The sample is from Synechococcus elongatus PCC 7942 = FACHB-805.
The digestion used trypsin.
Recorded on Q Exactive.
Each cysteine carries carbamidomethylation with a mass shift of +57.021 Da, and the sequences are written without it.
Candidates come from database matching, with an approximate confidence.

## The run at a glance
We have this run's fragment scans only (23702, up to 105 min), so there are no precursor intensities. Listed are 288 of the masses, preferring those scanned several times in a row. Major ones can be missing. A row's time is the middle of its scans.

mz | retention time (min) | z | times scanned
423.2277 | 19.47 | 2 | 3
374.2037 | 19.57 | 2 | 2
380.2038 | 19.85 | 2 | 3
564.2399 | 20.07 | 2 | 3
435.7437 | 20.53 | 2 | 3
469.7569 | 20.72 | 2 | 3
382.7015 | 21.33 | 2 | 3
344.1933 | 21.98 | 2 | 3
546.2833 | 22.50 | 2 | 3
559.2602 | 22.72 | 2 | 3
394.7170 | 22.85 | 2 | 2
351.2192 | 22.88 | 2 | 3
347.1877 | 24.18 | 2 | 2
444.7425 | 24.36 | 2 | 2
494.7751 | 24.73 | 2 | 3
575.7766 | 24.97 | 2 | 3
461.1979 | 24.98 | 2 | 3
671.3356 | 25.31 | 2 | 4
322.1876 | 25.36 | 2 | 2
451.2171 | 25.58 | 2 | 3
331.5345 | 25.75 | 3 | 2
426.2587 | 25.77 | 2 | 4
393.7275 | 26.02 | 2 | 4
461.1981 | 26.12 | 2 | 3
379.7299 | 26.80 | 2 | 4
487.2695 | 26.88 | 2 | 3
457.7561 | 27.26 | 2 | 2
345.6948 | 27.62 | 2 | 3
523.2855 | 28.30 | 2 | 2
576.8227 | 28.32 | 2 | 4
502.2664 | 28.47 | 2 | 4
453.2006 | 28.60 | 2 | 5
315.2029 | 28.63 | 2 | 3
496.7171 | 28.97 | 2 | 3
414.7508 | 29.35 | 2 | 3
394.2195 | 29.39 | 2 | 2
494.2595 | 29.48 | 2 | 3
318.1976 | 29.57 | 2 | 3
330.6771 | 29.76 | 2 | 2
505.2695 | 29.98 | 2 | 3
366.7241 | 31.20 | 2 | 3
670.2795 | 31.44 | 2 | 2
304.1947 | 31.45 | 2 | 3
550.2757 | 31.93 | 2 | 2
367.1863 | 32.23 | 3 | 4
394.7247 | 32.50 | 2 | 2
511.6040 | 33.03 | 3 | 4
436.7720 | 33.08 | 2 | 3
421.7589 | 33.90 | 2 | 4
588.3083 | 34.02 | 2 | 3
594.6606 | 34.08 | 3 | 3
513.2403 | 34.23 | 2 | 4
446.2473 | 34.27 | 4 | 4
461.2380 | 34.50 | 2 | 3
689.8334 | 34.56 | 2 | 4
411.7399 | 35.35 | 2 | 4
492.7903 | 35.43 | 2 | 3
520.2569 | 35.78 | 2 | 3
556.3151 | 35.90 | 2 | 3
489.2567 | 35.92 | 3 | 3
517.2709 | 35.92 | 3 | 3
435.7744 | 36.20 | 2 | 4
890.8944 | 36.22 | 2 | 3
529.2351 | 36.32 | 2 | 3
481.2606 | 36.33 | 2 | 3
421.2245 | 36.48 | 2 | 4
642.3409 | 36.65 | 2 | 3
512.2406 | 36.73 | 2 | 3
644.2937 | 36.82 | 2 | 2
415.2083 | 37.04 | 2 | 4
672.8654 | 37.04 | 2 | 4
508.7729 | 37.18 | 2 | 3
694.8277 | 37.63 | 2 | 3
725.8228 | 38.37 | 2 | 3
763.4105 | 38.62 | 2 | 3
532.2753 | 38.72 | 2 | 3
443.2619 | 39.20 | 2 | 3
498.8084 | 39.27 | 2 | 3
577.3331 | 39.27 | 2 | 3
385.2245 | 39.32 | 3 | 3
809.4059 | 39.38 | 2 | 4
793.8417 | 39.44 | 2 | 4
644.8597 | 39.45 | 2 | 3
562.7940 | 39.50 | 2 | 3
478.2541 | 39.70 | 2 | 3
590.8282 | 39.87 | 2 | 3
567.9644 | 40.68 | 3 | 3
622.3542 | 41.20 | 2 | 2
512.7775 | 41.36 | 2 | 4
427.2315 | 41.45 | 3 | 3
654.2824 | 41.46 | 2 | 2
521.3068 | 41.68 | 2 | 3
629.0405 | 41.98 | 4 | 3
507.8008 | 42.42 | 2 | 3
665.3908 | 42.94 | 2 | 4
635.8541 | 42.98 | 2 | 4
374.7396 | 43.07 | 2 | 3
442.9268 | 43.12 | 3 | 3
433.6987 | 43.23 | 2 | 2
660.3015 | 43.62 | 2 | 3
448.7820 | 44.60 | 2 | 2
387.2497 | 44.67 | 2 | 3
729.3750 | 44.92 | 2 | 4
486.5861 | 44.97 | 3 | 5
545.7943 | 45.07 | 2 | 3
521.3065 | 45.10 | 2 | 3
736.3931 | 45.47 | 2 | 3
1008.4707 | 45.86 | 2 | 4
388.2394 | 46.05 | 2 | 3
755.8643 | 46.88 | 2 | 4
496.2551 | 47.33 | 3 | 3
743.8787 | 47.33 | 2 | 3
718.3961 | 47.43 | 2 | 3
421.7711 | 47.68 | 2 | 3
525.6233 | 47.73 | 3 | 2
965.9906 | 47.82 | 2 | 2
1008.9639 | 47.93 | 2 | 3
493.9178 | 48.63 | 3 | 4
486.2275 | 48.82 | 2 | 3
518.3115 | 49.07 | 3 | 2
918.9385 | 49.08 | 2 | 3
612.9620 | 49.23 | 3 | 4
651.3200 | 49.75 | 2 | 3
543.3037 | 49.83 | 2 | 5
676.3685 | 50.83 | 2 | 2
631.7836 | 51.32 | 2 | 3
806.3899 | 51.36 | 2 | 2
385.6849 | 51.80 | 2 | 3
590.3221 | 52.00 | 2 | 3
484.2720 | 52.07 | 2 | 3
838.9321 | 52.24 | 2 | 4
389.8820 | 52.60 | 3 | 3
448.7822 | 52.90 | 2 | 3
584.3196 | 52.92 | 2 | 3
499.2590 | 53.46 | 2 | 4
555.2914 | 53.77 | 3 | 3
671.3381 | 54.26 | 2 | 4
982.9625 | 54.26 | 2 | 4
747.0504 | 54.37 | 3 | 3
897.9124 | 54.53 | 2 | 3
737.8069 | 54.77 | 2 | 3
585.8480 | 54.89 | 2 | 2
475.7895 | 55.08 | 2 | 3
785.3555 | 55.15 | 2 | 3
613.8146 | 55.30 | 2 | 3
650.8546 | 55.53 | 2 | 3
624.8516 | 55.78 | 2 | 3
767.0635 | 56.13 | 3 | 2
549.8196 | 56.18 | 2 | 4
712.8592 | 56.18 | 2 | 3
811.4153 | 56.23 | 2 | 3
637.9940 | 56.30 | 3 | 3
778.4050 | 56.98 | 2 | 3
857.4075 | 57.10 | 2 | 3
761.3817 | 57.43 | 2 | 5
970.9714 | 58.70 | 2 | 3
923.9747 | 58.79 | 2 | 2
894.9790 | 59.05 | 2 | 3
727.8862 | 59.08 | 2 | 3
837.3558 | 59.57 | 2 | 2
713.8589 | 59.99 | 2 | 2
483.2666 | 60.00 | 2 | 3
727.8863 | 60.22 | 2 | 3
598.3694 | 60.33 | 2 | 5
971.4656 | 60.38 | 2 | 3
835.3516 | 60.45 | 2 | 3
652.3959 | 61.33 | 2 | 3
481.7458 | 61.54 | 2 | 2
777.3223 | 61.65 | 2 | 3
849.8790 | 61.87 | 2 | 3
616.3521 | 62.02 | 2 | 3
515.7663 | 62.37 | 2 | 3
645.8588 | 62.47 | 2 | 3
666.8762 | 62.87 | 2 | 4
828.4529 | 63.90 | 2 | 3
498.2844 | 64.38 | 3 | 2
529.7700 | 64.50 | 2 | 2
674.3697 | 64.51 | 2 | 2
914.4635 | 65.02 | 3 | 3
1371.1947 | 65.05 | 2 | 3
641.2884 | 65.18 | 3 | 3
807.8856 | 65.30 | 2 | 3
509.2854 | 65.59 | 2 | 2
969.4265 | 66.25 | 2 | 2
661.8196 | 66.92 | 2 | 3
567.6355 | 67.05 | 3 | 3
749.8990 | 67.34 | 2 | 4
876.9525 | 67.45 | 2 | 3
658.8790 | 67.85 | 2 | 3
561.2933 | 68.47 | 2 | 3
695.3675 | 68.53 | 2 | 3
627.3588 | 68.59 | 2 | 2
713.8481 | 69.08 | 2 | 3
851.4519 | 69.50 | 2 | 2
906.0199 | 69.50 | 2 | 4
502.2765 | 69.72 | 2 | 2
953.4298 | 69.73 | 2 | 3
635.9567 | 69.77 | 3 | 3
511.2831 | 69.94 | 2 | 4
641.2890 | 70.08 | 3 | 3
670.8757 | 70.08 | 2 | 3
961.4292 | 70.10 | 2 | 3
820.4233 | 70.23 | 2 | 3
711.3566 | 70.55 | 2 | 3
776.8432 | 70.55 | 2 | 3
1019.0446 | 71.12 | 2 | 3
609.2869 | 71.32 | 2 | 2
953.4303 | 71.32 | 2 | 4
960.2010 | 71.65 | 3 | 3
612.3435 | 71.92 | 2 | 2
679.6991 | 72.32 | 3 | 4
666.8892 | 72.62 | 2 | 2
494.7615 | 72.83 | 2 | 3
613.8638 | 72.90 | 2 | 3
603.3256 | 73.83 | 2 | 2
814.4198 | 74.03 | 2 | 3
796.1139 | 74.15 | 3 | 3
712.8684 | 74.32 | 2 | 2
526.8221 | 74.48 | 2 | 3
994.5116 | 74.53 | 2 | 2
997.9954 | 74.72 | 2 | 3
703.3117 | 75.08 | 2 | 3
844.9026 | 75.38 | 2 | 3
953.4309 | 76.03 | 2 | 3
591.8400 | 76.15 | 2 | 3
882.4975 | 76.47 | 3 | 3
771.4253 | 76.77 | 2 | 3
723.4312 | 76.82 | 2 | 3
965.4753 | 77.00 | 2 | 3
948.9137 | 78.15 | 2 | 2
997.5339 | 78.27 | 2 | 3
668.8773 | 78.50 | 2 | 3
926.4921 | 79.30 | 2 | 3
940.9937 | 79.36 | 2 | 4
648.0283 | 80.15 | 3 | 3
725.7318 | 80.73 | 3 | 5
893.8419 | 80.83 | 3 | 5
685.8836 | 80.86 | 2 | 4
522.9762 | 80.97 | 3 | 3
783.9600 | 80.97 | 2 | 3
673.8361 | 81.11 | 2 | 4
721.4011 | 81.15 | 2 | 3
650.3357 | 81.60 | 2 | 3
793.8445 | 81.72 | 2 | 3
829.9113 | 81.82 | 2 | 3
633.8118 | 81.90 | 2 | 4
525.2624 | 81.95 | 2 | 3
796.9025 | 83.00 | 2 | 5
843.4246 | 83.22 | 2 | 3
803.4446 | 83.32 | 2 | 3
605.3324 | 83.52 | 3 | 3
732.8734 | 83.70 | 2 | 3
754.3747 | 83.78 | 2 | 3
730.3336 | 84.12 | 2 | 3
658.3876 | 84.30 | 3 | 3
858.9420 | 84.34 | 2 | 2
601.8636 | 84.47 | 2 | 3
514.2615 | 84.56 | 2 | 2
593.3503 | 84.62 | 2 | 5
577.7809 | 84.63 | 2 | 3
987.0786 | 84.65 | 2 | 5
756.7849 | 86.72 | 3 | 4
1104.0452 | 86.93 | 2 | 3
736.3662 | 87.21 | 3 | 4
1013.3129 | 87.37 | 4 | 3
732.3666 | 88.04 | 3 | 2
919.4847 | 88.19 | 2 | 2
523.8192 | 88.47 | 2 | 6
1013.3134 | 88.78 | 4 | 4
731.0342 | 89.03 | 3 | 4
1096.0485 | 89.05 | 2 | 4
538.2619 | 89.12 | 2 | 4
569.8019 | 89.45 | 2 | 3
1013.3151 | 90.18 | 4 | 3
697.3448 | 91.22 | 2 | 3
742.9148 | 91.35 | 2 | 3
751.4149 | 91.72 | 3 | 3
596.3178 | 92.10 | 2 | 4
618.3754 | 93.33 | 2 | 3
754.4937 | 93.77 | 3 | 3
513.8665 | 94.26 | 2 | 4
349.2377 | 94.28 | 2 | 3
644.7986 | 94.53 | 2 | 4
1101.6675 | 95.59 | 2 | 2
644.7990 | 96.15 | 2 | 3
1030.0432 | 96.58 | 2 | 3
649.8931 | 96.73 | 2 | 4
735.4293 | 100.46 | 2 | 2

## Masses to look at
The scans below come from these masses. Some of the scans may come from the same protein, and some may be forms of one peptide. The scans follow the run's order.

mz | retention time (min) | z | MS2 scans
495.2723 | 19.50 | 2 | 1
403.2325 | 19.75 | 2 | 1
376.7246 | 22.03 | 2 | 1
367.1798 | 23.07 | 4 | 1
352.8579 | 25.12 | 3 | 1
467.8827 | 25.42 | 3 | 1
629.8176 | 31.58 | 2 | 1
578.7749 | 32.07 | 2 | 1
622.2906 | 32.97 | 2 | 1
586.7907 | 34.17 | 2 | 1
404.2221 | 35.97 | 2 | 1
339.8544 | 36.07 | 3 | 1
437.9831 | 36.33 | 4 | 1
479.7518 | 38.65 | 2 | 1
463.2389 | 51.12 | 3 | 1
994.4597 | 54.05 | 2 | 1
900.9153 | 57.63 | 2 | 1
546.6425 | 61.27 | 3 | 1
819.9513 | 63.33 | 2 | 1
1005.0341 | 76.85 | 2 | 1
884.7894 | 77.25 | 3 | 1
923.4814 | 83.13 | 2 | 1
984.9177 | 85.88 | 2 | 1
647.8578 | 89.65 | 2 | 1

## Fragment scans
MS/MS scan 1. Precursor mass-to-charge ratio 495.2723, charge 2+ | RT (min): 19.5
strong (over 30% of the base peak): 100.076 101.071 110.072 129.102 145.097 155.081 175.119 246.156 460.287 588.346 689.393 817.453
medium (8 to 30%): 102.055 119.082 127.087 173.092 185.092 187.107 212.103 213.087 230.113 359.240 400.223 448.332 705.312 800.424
Ion assignments: y_1 (175.119); y_2 (246.156); y_3 (359.240); y_4 (460.287); y_5 (588.346); y_6 (689.393); y_7 (817.453); b_2 (173.092); y_7-NH3 (800.424); y_7-H2O++ (400.223); b_2-H2O (155.081); a_2 (145.097); internal TQ-H2O (212.103); internal TQ (230.113); imm. Q (101.071)
Leading candidate: ATQTQTLAR, near certain, 99%
Source protein: Potassium-transporting ATPase ATP-binding subunit (kdpB, Q31MM0)

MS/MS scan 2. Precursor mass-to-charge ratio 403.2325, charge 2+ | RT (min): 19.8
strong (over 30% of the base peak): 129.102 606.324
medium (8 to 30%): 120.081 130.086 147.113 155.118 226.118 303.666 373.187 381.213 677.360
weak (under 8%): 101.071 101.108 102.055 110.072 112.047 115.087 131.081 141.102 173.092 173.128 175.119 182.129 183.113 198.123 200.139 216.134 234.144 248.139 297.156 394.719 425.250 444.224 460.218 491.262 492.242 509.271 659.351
Ion assignments: y_1 (147.113); y_2 (234.144); y_3 (381.213); y_4 (509.271); y_5 (606.324); y_5++ (303.666); y_6 (677.360); b_2 (200.139); b_4 (425.250); b_6 (659.351); y_1-H2O (129.102); y_1-NH3 (130.086); y_2-H2O (216.134); y_4-H2O (491.262); y_4-NH3 (492.242); b_2-H2O (182.129); b_2-NH3 (183.113); a_1 (101.108); prec-NH3++ (394.719); internal PQ-CO (198.123); internal PQ (226.118); internal APQ (297.156); internal PQF (373.187); internal APQF (444.224); internal PQFS (460.218); imm. Q (101.071); imm. F (120.081)
Leading candidate: KAPQFSK, near certain, 99%
Source protein: Small ribosomal subunit protein uS9 (rpsI, Q31L34)

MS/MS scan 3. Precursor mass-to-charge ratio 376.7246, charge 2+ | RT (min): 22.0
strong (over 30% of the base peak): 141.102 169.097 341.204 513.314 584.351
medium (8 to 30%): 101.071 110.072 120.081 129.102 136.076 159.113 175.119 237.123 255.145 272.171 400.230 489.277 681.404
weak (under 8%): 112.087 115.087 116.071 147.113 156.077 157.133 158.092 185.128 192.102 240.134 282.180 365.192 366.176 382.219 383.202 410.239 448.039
Ion assignments: y_1 (175.119); y_2 (272.171); y_3 (400.230); y_4 (513.314); y_5 (584.351); y_6 (681.404); y_6++ (341.204); b_2 (169.097); b_3 (240.134); y_1-NH3 (158.092); y_2-NH3 (255.145); y_3-H2O (382.219); y_3-NH3 (383.202); a_2 (141.102); internal AI-CO (157.133); internal AI (185.128); internal PAI (282.180); internal PAIQ (410.239); imm. Q (101.071); imm. R-NH3 (112.087)
Leading candidate: APAIQPR, near certain, 99%
Source protein: Photosystem I P700 chlorophyll a apoprotein A1 (psaA, Q31LJ0)

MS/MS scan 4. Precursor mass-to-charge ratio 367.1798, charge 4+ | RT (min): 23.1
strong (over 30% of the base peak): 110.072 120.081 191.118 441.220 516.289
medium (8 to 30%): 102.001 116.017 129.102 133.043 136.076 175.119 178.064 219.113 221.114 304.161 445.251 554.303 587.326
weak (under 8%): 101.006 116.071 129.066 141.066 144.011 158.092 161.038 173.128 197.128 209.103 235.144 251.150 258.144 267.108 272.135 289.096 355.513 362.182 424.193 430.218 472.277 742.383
Ion assignments: y_1 (175.119); y_2 (304.161); y_3 (441.220); y_3++ (221.114); y_4 (554.303); y_6 (742.383); y_9+++ (355.513); b_2 (289.096); y_1-NH3 (158.092); y_3-NH3 (424.193); a_1 (133.043); imm. H (110.072)
Leading candidate: CQIHANSTIHER, near certain, 99%
Source protein: UDP-3-O-acylglucosamine N-acyltransferase (lpxD, Q31N90)

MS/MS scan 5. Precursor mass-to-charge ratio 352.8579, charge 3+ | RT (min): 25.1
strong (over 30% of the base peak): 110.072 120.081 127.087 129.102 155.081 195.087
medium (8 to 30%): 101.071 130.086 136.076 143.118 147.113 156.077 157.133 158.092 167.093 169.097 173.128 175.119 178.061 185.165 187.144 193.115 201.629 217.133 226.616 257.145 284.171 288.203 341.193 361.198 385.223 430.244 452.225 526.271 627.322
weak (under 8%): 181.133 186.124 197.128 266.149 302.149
Ion assignments: y_1 (147.113); y_2 (284.171); y_3 (341.193); y_5 (526.271); y_6 (627.322); b_2 (186.124); b_4 (430.244); b_5++ (266.149); y_1-H2O (129.102); y_1-NH3 (130.086); y_4-NH3 (452.225); y_4-NH3++ (226.616); b_2-NH3 (169.097); b_5-H2O++ (257.145); internal GP-CO (127.087); internal GP (155.081); internal GH-CO (167.093); internal GH (195.087); internal GPF (302.149); imm. Q (101.071); imm. H (110.072); imm. F (120.081)
Leading candidate: KGPFTGQGHK, near certain, 99%
Source protein: Photosystem I P700 chlorophyll a apoprotein A1 (psaA, Q31LJ0)

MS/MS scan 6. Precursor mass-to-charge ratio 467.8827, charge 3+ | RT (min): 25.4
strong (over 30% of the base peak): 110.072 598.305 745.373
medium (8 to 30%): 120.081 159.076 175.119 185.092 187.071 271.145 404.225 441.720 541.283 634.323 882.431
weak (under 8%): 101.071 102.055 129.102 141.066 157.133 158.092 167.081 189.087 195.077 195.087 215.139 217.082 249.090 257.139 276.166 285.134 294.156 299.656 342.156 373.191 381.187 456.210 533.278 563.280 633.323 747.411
Ion assignments: no ion series assigned
Leading candidate: not identified

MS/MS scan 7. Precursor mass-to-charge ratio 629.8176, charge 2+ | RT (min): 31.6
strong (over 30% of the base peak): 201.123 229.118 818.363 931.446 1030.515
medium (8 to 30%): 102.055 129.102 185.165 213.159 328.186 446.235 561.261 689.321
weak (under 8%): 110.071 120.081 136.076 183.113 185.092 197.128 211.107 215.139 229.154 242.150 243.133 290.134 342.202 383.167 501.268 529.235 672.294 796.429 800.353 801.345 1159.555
Ion assignments: y_3 (290.134); y_4 (446.235); y_5 (561.261); y_6 (689.321); y_7 (818.363); y_8 (931.446); y_9 (1030.515); y_10 (1159.555); b_2 (229.118); b_3 (328.186); y_6-NH3 (672.294); y_7-H2O (800.353); b_2-H2O (211.107); a_2 (201.123); internal PS (185.092); internal VL-CO (185.165); internal VL (213.159); internal LE-CO (215.139); internal LE (243.133); internal EVL (342.202); internal EQDR (529.235); imm. E (102.055)
Leading candidate: VEVLEQDRPSS, near certain, 99%
Source protein: UDP-3-O-acylglucosamine N-acyltransferase (lpxD, Q31N90)

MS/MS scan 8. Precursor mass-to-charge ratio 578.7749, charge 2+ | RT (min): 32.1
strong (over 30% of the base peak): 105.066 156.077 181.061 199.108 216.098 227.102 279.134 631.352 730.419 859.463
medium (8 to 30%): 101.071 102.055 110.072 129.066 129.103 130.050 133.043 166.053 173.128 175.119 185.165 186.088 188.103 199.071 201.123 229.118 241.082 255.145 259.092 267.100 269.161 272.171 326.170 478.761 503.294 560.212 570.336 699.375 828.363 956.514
Ion assignments: y_1 (156.077); y_2 (269.161); y_7 (828.363); b_2 (216.098); b_2-NH3 (199.071); a_2 (188.103); imm. Q (101.071); imm. H (110.072); imm. C(cam) (133.043)
Leading candidate: SQIGQDCVIH, likely, 75%; alternatively another sequence or form, long shot, 25%
Source protein: UDP-3-O-acylglucosamine N-acyltransferase (lpxD, Q31N90), if the peptide is right

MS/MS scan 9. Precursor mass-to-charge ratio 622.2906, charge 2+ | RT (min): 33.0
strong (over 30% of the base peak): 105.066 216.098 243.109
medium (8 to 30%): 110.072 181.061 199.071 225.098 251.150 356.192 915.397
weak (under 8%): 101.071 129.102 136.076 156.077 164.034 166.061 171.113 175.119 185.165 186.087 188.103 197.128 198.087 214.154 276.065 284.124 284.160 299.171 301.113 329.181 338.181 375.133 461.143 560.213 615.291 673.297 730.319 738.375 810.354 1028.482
Ion assignments: y_2 (243.109); y_3 (356.192); y_5 (615.291); y_6 (730.319); y_8 (915.397); y_9 (1028.482); b_2 (216.098); b_3 (329.181); y_2-H2O (225.098); y_3-H2O (338.181); b_2-H2O (198.087); b_2-NH3 (199.071); a_2 (188.103); internal IG (171.113); internal GQ (186.087); internal IH (251.150); internal DC (276.065); internal QIG (299.171); internal GQD (301.113); internal DCV (375.133); internal GQDC (461.143); imm. Q (101.071); imm. H (110.072)
Leading candidate: SQIGQDCVIHS, near certain, 99%
Source protein: UDP-3-O-acylglucosamine N-acyltransferase (lpxD, Q31N90)

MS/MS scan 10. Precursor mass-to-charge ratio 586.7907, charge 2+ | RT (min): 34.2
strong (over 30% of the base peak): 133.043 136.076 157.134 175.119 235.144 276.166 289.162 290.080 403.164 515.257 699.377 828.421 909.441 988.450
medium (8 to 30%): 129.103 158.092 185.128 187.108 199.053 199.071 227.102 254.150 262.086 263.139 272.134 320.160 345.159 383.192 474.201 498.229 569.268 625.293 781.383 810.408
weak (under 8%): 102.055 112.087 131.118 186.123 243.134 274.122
Ion assignments: y_1 (175.119); y_2 (289.162); y_4 (515.257); y_6 (699.377); y_7 (828.421); y_8 (988.450); b_2 (185.128); b_3 (345.159); b_4 (474.201); y_1-NH3 (158.092); y_2-NH3 (272.134); y_4-NH3 (498.229); y_7-H2O (810.408); a_2 (157.134); internal PE (227.102); internal EL (243.134); internal CE-CO (262.086); internal LC (274.122); internal CE (290.080); internal LCE (403.164); imm. E (102.055); imm. R-NH3 (112.087); imm. C(cam) (133.043)
Leading candidate: ALCELAPENR, near certain, 99%
Source protein: Small ribosomal subunit protein uS9 (rpsI, Q31L34)

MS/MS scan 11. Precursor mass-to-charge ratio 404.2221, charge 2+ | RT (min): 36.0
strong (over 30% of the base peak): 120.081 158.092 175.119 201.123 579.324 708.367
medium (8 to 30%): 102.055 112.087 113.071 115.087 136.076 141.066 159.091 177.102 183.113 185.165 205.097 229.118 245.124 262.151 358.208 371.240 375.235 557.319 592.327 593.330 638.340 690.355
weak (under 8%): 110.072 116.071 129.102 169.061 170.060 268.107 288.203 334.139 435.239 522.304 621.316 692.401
Ion assignments: y_1 (175.119); y_2 (262.151); y_3 (375.235); y_4 (522.304); y_5 (579.324); y_6 (708.367); b_2 (229.118); y_1-NH3 (158.092); y_2-NH3 (245.124); y_3-NH3 (358.208); y_6-H2O (690.355); a_2 (201.123); internal GF-CO (177.102); internal GF (205.097); internal EGF (334.139); imm. E (102.055); imm. R-NH3 (112.087); imm. F (120.081)
Leading candidate: VEGFLSR, near certain, 99%
Source protein: Small ribosomal subunit protein uS9 (rpsI, Q31L34)

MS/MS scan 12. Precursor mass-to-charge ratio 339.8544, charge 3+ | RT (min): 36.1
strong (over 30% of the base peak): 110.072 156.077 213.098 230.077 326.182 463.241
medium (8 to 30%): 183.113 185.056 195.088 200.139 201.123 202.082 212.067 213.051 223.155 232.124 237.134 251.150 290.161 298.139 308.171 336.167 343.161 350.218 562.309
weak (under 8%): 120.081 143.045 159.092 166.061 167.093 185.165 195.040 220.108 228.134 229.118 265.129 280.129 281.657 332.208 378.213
Ion assignments: y_1 (156.077); y_2 (213.098); y_3 (326.182); y_4 (463.241); y_4++ (232.124); y_5 (562.309); y_5++ (281.657); b_2 (229.118); b_3 (343.161); y_2-H2O (195.088); y_3-H2O (308.171); a_2 (201.123); internal NL-CO (200.139); internal DN-CO (202.082); internal HI-CO (223.155); internal NL (228.134); internal DN (230.077); internal VH (237.134); internal HI (251.150); internal LVH (350.218); imm. H (110.072)
Leading candidate: LDNLVHIGH, near certain, 99%
Source protein: UDP-3-O-acylglucosamine N-acyltransferase (lpxD, Q31N90)

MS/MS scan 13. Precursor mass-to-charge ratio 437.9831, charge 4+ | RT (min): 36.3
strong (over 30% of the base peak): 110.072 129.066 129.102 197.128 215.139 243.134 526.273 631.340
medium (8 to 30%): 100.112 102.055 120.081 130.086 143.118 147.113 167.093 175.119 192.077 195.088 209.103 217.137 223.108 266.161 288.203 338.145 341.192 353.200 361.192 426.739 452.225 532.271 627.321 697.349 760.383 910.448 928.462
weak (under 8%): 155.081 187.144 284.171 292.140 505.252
Against scan 5, the neutral mass is about 692.35 Da heavier. Shared peaks include that scan's y_1, y_2, y_3, y_5 and y_6.
Ion assignments: y_1 (147.113); y_2 (284.171); y_3 (341.192); y_5 (526.273); y_6 (627.321); y_9 (928.462); y_13++ (697.349); b_2 (243.134); y_1-H2O (129.102); y_1-NH3 (130.086); y_2-H2O (266.161); y_4-NH3 (452.225); y_9-H2O (910.448); a_1 (102.055); a_2 (215.139); internal GP (155.081); internal GH-CO (167.093); internal GH (195.088); internal AH (209.103); internal EAH (338.145); imm. H (110.072); imm. F (120.081)
Leading candidate: EILEAHKGPFTGQGHK, near certain, 99%
Source protein: Photosystem I P700 chlorophyll a apoprotein A1 (psaA, Q31LJ0)

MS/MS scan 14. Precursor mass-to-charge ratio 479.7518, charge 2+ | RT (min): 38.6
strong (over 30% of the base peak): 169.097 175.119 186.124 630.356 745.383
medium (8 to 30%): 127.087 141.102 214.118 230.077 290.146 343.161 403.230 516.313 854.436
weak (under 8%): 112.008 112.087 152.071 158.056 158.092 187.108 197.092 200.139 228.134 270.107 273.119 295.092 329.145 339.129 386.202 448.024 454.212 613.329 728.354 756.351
Ion assignments: y_1 (175.119); y_2 (290.146); y_3 (403.230); y_4 (516.313); y_5 (630.356); y_6 (745.383); b_2 (214.118); b_3 (329.145); y_1-NH3 (158.092); y_2-NH3 (273.119); y_3-NH3 (386.202); y_5-NH3 (613.329); y_6-NH3 (728.354); b_2-NH3 (197.092); a_2 (186.124); internal NL-CO (200.139); internal NL (228.134); internal DN (230.077); internal DNL (343.161); imm. R-NH3 (112.087)
Leading candidate: NVDNLLDR, near certain, 99%
Source protein: Photosystem I P700 chlorophyll a apoprotein A1 (psaA, Q31LJ0)

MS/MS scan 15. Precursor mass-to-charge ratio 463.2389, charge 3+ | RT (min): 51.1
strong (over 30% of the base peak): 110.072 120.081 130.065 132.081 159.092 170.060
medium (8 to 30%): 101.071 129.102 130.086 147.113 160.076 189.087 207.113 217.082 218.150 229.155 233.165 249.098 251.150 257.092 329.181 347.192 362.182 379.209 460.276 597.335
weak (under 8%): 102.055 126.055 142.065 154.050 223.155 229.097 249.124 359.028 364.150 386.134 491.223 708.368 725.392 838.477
Ion assignments: y_1 (147.113); y_2 (218.150); y_3 (347.192); y_4 (460.276); y_5 (597.335); y_6 (725.392); y_7 (838.477); y_1-H2O (129.102); y_1-NH3 (130.086); y_3-H2O (329.181); y_6-NH3 (708.368); internal SE-CO (189.087); internal SE (217.082); internal HL-CO (223.155); internal HL (251.150); internal SEF (364.150); internal LQH (379.209); imm. Q (101.071); imm. E (102.055); imm. H (110.072); imm. F (120.081); imm. W (159.092)
Leading candidate: WSEFLQHLEAK, near certain, 99%
Source protein: UDP-3-O-acylglucosamine N-acyltransferase (lpxD, Q31N90)

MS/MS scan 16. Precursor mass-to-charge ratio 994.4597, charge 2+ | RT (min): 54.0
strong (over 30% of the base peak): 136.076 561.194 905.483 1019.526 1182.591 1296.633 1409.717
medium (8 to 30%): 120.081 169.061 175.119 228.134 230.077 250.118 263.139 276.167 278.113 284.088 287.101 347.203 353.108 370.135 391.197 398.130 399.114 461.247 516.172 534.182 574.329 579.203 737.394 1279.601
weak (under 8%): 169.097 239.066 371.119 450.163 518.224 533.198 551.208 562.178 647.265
Ion assignments: y_1 (175.119); y_2 (276.167); y_3 (347.203); y_4 (461.247); y_5 (574.329); y_6 (737.394); y_8 (905.483); y_9 (1019.526); y_10 (1182.591); y_11 (1296.633); y_12 (1409.717); b_5 (579.203); y_11-NH3 (1279.601); b_2-H2O (169.061); b_3-H2O (284.088); b_4-H2O (398.130); b_4-NH3 (399.114); b_5-H2O (561.194); b_5-NH3 (562.178); a_5 (551.208); internal PA (169.097); internal LN (228.134); internal DN (230.077); internal NY-CO (250.118); internal NY (278.113); internal NYL (391.197); internal GDNY (450.163); imm. Y (136.076)
Leading candidate: EGDNYLNYNPAYLNATR, near certain, 99%
Source protein: Small ribosomal subunit protein uS9 (rpsI, Q31L34)

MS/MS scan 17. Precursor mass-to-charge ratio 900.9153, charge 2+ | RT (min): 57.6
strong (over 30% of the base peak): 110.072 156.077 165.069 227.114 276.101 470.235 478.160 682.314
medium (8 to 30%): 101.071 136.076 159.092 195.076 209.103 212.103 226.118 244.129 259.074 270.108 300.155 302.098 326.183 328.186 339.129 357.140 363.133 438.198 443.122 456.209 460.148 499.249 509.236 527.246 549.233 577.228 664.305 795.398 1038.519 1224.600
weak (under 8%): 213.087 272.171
Ion assignments: y_1 (156.077); y_2 (227.114); y_3 (326.183); y_5 (470.235); y_7 (682.314); y_8 (795.398); y_11 (1038.519); y_12 (1224.600); b_2 (276.101); b_3 (363.133); b_4 (478.160); b_5 (577.228); y_2-H2O (209.103); y_7-H2O (664.305); b_2-CH4SO (212.103); b_2-NH3 (259.074); b_4-H2O (460.148); a_5 (549.233); internal PD (213.087); internal GSV-H2O (226.118); internal GSV (244.129); internal PDG (270.108); internal PDGS (357.140); internal PDGSV (456.209); internal PDGSVA (527.246); imm. Q (101.071); imm. H (110.072); imm. W (159.092)
Leading candidate: M[+15.9949]QSDVWGSVLPDGSVAH, near certain, 99%
Source protein: Photosystem I P700 chlorophyll a apoprotein A1 (psaA, Q31LJ0)

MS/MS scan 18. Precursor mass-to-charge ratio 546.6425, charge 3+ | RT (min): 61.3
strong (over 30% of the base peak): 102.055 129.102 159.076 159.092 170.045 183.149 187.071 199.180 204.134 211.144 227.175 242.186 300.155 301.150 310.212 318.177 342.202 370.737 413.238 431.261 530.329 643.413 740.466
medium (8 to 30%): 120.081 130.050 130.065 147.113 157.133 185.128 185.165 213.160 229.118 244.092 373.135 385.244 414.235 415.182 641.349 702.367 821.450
Ion assignments: y_1 (147.113); y_2 (204.134); y_3 (318.177); y_4 (431.261); y_5 (530.329); y_6 (643.413); y_7 (740.466); y_7++ (370.737); b_2 (227.175); b_3 (342.202); b_4 (413.238); b_6 (641.349); y_1-H2O (129.102); y_3-NH3 (301.150); y_4-NH3 (414.235); a_2 (199.180); a_4 (385.244); internal AI-CO (157.133); internal DA-CO (159.076); internal PL-CO (183.149); internal AI (185.128); internal LV-CO (185.165); internal DA (187.071); internal PL (211.144); internal LV (213.160); internal LD (229.118); internal DAG (244.092); internal LDA (300.155); internal PLV (310.212); internal DAGE (373.135); internal DAID (415.182); imm. E (102.055)
Leading candidate: LLDAIDAGEPLVLNGK, near certain, 99%
Source protein: Photosystem I P700 chlorophyll a apoprotein A1 (psaA, Q31LJ0)

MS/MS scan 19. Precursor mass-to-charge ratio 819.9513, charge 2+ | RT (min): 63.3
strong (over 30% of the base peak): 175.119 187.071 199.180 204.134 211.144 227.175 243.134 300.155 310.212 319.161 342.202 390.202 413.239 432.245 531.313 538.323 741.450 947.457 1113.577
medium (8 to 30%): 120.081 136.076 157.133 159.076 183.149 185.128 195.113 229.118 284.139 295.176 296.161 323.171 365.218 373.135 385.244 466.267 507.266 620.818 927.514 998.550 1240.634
Relative to scan 18, this peptide measures about 0.98 Da heavier. The peaks in common include scan 18's b_2, b_3, b_4 and y_2. Shifted by that mass: that scan's y_3 to 319.161, y_4 to 432.245, y_5 to 531.313, y_7 to 741.450.
Ion assignments: y_2 (204.134); y_3 (319.161); y_4 (432.245); y_5 (531.313); y_7 (741.450); y_9 (927.514); y_10 (998.550); y_11 (1113.577); b_2 (227.175); b_3 (342.202); b_4 (413.239); a_2 (199.180); a_4 (385.244); internal AI-CO (157.133); internal DA-CO (159.076); internal PL-CO (183.149); internal AI (185.128); internal DA (187.071); internal PL (211.144); internal LD (229.118); internal LDA (300.155); internal PLV (310.212); internal DAGE (373.135); internal PLVLN[+0.9840] (538.323)
Leading candidate: LLDAIDAGEPLVLN[+0.9840]GK, near certain, 99%
Source protein: Photosystem I P700 chlorophyll a apoprotein A1 (psaA, Q31LJ0)

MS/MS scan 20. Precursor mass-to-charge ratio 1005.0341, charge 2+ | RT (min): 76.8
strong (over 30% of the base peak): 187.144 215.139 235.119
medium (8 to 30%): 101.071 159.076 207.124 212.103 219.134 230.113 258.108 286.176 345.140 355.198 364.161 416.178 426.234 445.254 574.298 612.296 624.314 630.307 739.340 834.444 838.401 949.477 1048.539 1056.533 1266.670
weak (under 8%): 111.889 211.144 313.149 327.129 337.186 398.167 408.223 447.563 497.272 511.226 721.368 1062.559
Ion assignments: y_2 (219.134); y_9 (1056.533); y_11 (1266.670); b_2 (215.139); b_3 (286.176); b_7 (630.307); b_4-H2O (355.198); b_5-H2O (426.234); b_6-H2O (497.272); b_7-H2O (612.296); a_2 (187.144); internal AS (159.076); internal PH-CO (207.124); internal IP (211.144); internal ASA-H2O (212.103); internal ASA (230.113); internal PH (235.119); internal AAD (258.108); internal SAAD (345.140); internal PHE (364.161); internal PLPH (445.254); internal PHEF (511.226); internal PLPHE (574.298); internal PHEFL (624.314); internal PLPHEF (721.368); internal PHEFLD (739.340)
Leading candidate: TIASAADIPLPHEFLDVSL, very likely, 90%
Source protein: Photosystem I P700 chlorophyll a apoprotein A1 (psaA, Q31LJ0)

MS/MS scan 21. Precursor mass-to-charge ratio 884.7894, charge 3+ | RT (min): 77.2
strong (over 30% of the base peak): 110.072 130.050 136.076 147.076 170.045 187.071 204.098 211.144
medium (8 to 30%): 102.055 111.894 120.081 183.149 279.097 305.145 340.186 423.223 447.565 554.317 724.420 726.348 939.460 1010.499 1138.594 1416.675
Ion assignments: y_1 (147.076); y_2 (204.098); y_3 (305.145); y_8 (726.348); y_10 (939.460); y_11 (1010.499); b_2 (211.144); b_5 (554.317); b_7 (724.420); b_11 (1138.594); b_13 (1416.675); y_1-NH3 (130.050); y_2-NH3 (187.071); a_2 (183.149); internal DY (279.097); internal PLE (340.186); imm. E (102.055); imm. H (110.072); imm. Y (136.076)
Leading candidate: LPLETLGLEGDYDILANVHGGGLTGQ, very likely, 90%
Source protein: Small ribosomal subunit protein uS9 (rpsI, Q31L34)

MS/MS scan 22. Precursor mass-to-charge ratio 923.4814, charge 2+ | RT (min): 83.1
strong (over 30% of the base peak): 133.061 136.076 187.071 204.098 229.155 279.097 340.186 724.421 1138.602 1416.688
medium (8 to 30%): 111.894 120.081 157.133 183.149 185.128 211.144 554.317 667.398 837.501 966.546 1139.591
Against scan 21, this peptide measures about 806.40 Da lighter. The peaks in common include that scan's b_2, b_5, b_7, b_11 and b_13. Moved by the same mass: scan 21's y_10 to 133.061 (y_1 here), y_11 to 204.098 (y_2 here).
Ion assignments: y_1 (133.061); y_2 (204.098); b_2 (211.144); b_5 (554.317); b_6 (667.398); b_7 (724.421); b_8 (837.501); b_9 (966.546); b_11 (1138.602); b_13 (1416.688); y_2-NH3 (187.071); a_2 (183.149); internal LA-CO (157.133); internal LA (185.128); internal DY (279.097); internal PLE (340.186); imm. Y (136.076)
Leading candidate: LPLETLGLEGDYDILAN, near certain, 98%
Source protein: Small ribosomal subunit protein uS9 (rpsI, Q31L34)

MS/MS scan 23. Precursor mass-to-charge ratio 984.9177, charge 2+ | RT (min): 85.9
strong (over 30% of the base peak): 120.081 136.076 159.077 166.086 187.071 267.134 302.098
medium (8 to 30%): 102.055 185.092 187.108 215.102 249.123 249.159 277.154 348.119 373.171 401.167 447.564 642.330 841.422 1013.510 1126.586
Ion assignments: no ion series assigned
Leading candidate: no confident match

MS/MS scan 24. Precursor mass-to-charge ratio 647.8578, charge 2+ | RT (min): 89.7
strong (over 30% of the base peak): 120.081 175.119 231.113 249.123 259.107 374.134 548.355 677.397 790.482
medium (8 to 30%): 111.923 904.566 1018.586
Ion assignments: y_1 (175.119); y_4 (548.355); y_5 (677.397); y_6 (790.482); y_8 (1018.586); b_2-H2O (259.107); b_3-H2O (374.134); a_2 (249.123); imm. F (120.081)
Leading candidate: EFDLLEFLLR, near certain, 99%
Source protein: Two component transcriptional regulator, winged helix family (Synpcc7942_1873, Q31M16)

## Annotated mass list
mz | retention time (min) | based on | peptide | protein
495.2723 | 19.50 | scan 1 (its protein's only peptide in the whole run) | ATQTQTLAR | kdpB (rests on one peptide)
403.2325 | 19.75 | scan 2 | KAPQFSK | rpsI
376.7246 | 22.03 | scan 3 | APAIQPR | psaA
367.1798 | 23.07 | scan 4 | CQIHANSTIHER | lpxD
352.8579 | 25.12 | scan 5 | KGPFTGQGHK | psaA
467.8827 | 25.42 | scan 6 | no label | -
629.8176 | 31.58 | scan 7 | VEVLEQDRPSS | lpxD
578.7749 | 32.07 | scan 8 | SQIGQDCVIH (uncertain) | lpxD, if the peptide is right
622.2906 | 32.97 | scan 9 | SQIGQDCVIHS | lpxD
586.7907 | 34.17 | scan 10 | ALCELAPENR | rpsI
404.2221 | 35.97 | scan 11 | VEGFLSR | rpsI
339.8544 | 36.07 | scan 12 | LDNLVHIGH | lpxD
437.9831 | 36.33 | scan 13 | EILEAHKGPFTGQGHK | psaA
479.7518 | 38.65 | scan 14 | NVDNLLDR | psaA
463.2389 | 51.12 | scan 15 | WSEFLQHLEAK | lpxD
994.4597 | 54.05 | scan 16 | EGDNYLNYNPAYLNATR | rpsI
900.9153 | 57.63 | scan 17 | M[+15.9949]QSDVWGSVLPDGSVAH | psaA
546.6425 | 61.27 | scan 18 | LLDAIDAGEPLVLNGK | psaA
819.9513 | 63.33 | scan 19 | LLDAIDAGEPLVLN[+0.9840]GK | psaA
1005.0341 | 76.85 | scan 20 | TIASAADIPLPHEFLDVSL | psaA
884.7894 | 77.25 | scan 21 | LPLETLGLEGDYDILANVHGGGLTGQ | rpsI
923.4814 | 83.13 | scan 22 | LPLETLGLEGDYDILAN | rpsI
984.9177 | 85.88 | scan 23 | no label | -
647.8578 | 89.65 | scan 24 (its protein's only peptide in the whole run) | EFDLLEFLLR | Two component transcriptional regulator, winged helix family (Q31M16) (rests on one peptide)

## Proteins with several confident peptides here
- Scans 2, 10, 11, 16, 21 and 22: 6 peptides of Small ribosomal subunit protein uS9 (rpsI, Q31L34). These scans cover residues 38-80, 91-100, 105-111 and 128-134 of its 135 residues.
- Scans 3, 5, 13, 14, 17, 18, 19 and 20: 7 peptides of Photosystem I P700 chlorophyll a apoprotein A1 (psaA, Q31LJ0). These scans cover residues 226-260, 335-350, 433-440, 625-641 and 722-728 of its 763 residues.
- Scans 4, 7, 9, 12 and 15: 5 peptides of UDP-3-O-acylglucosamine N-acyltransferase (lpxD, Q31N90). These scans cover residues 3-13, 161-183, 240-248 and 345-355 of its 355 residues. Scan 8 may belong here too.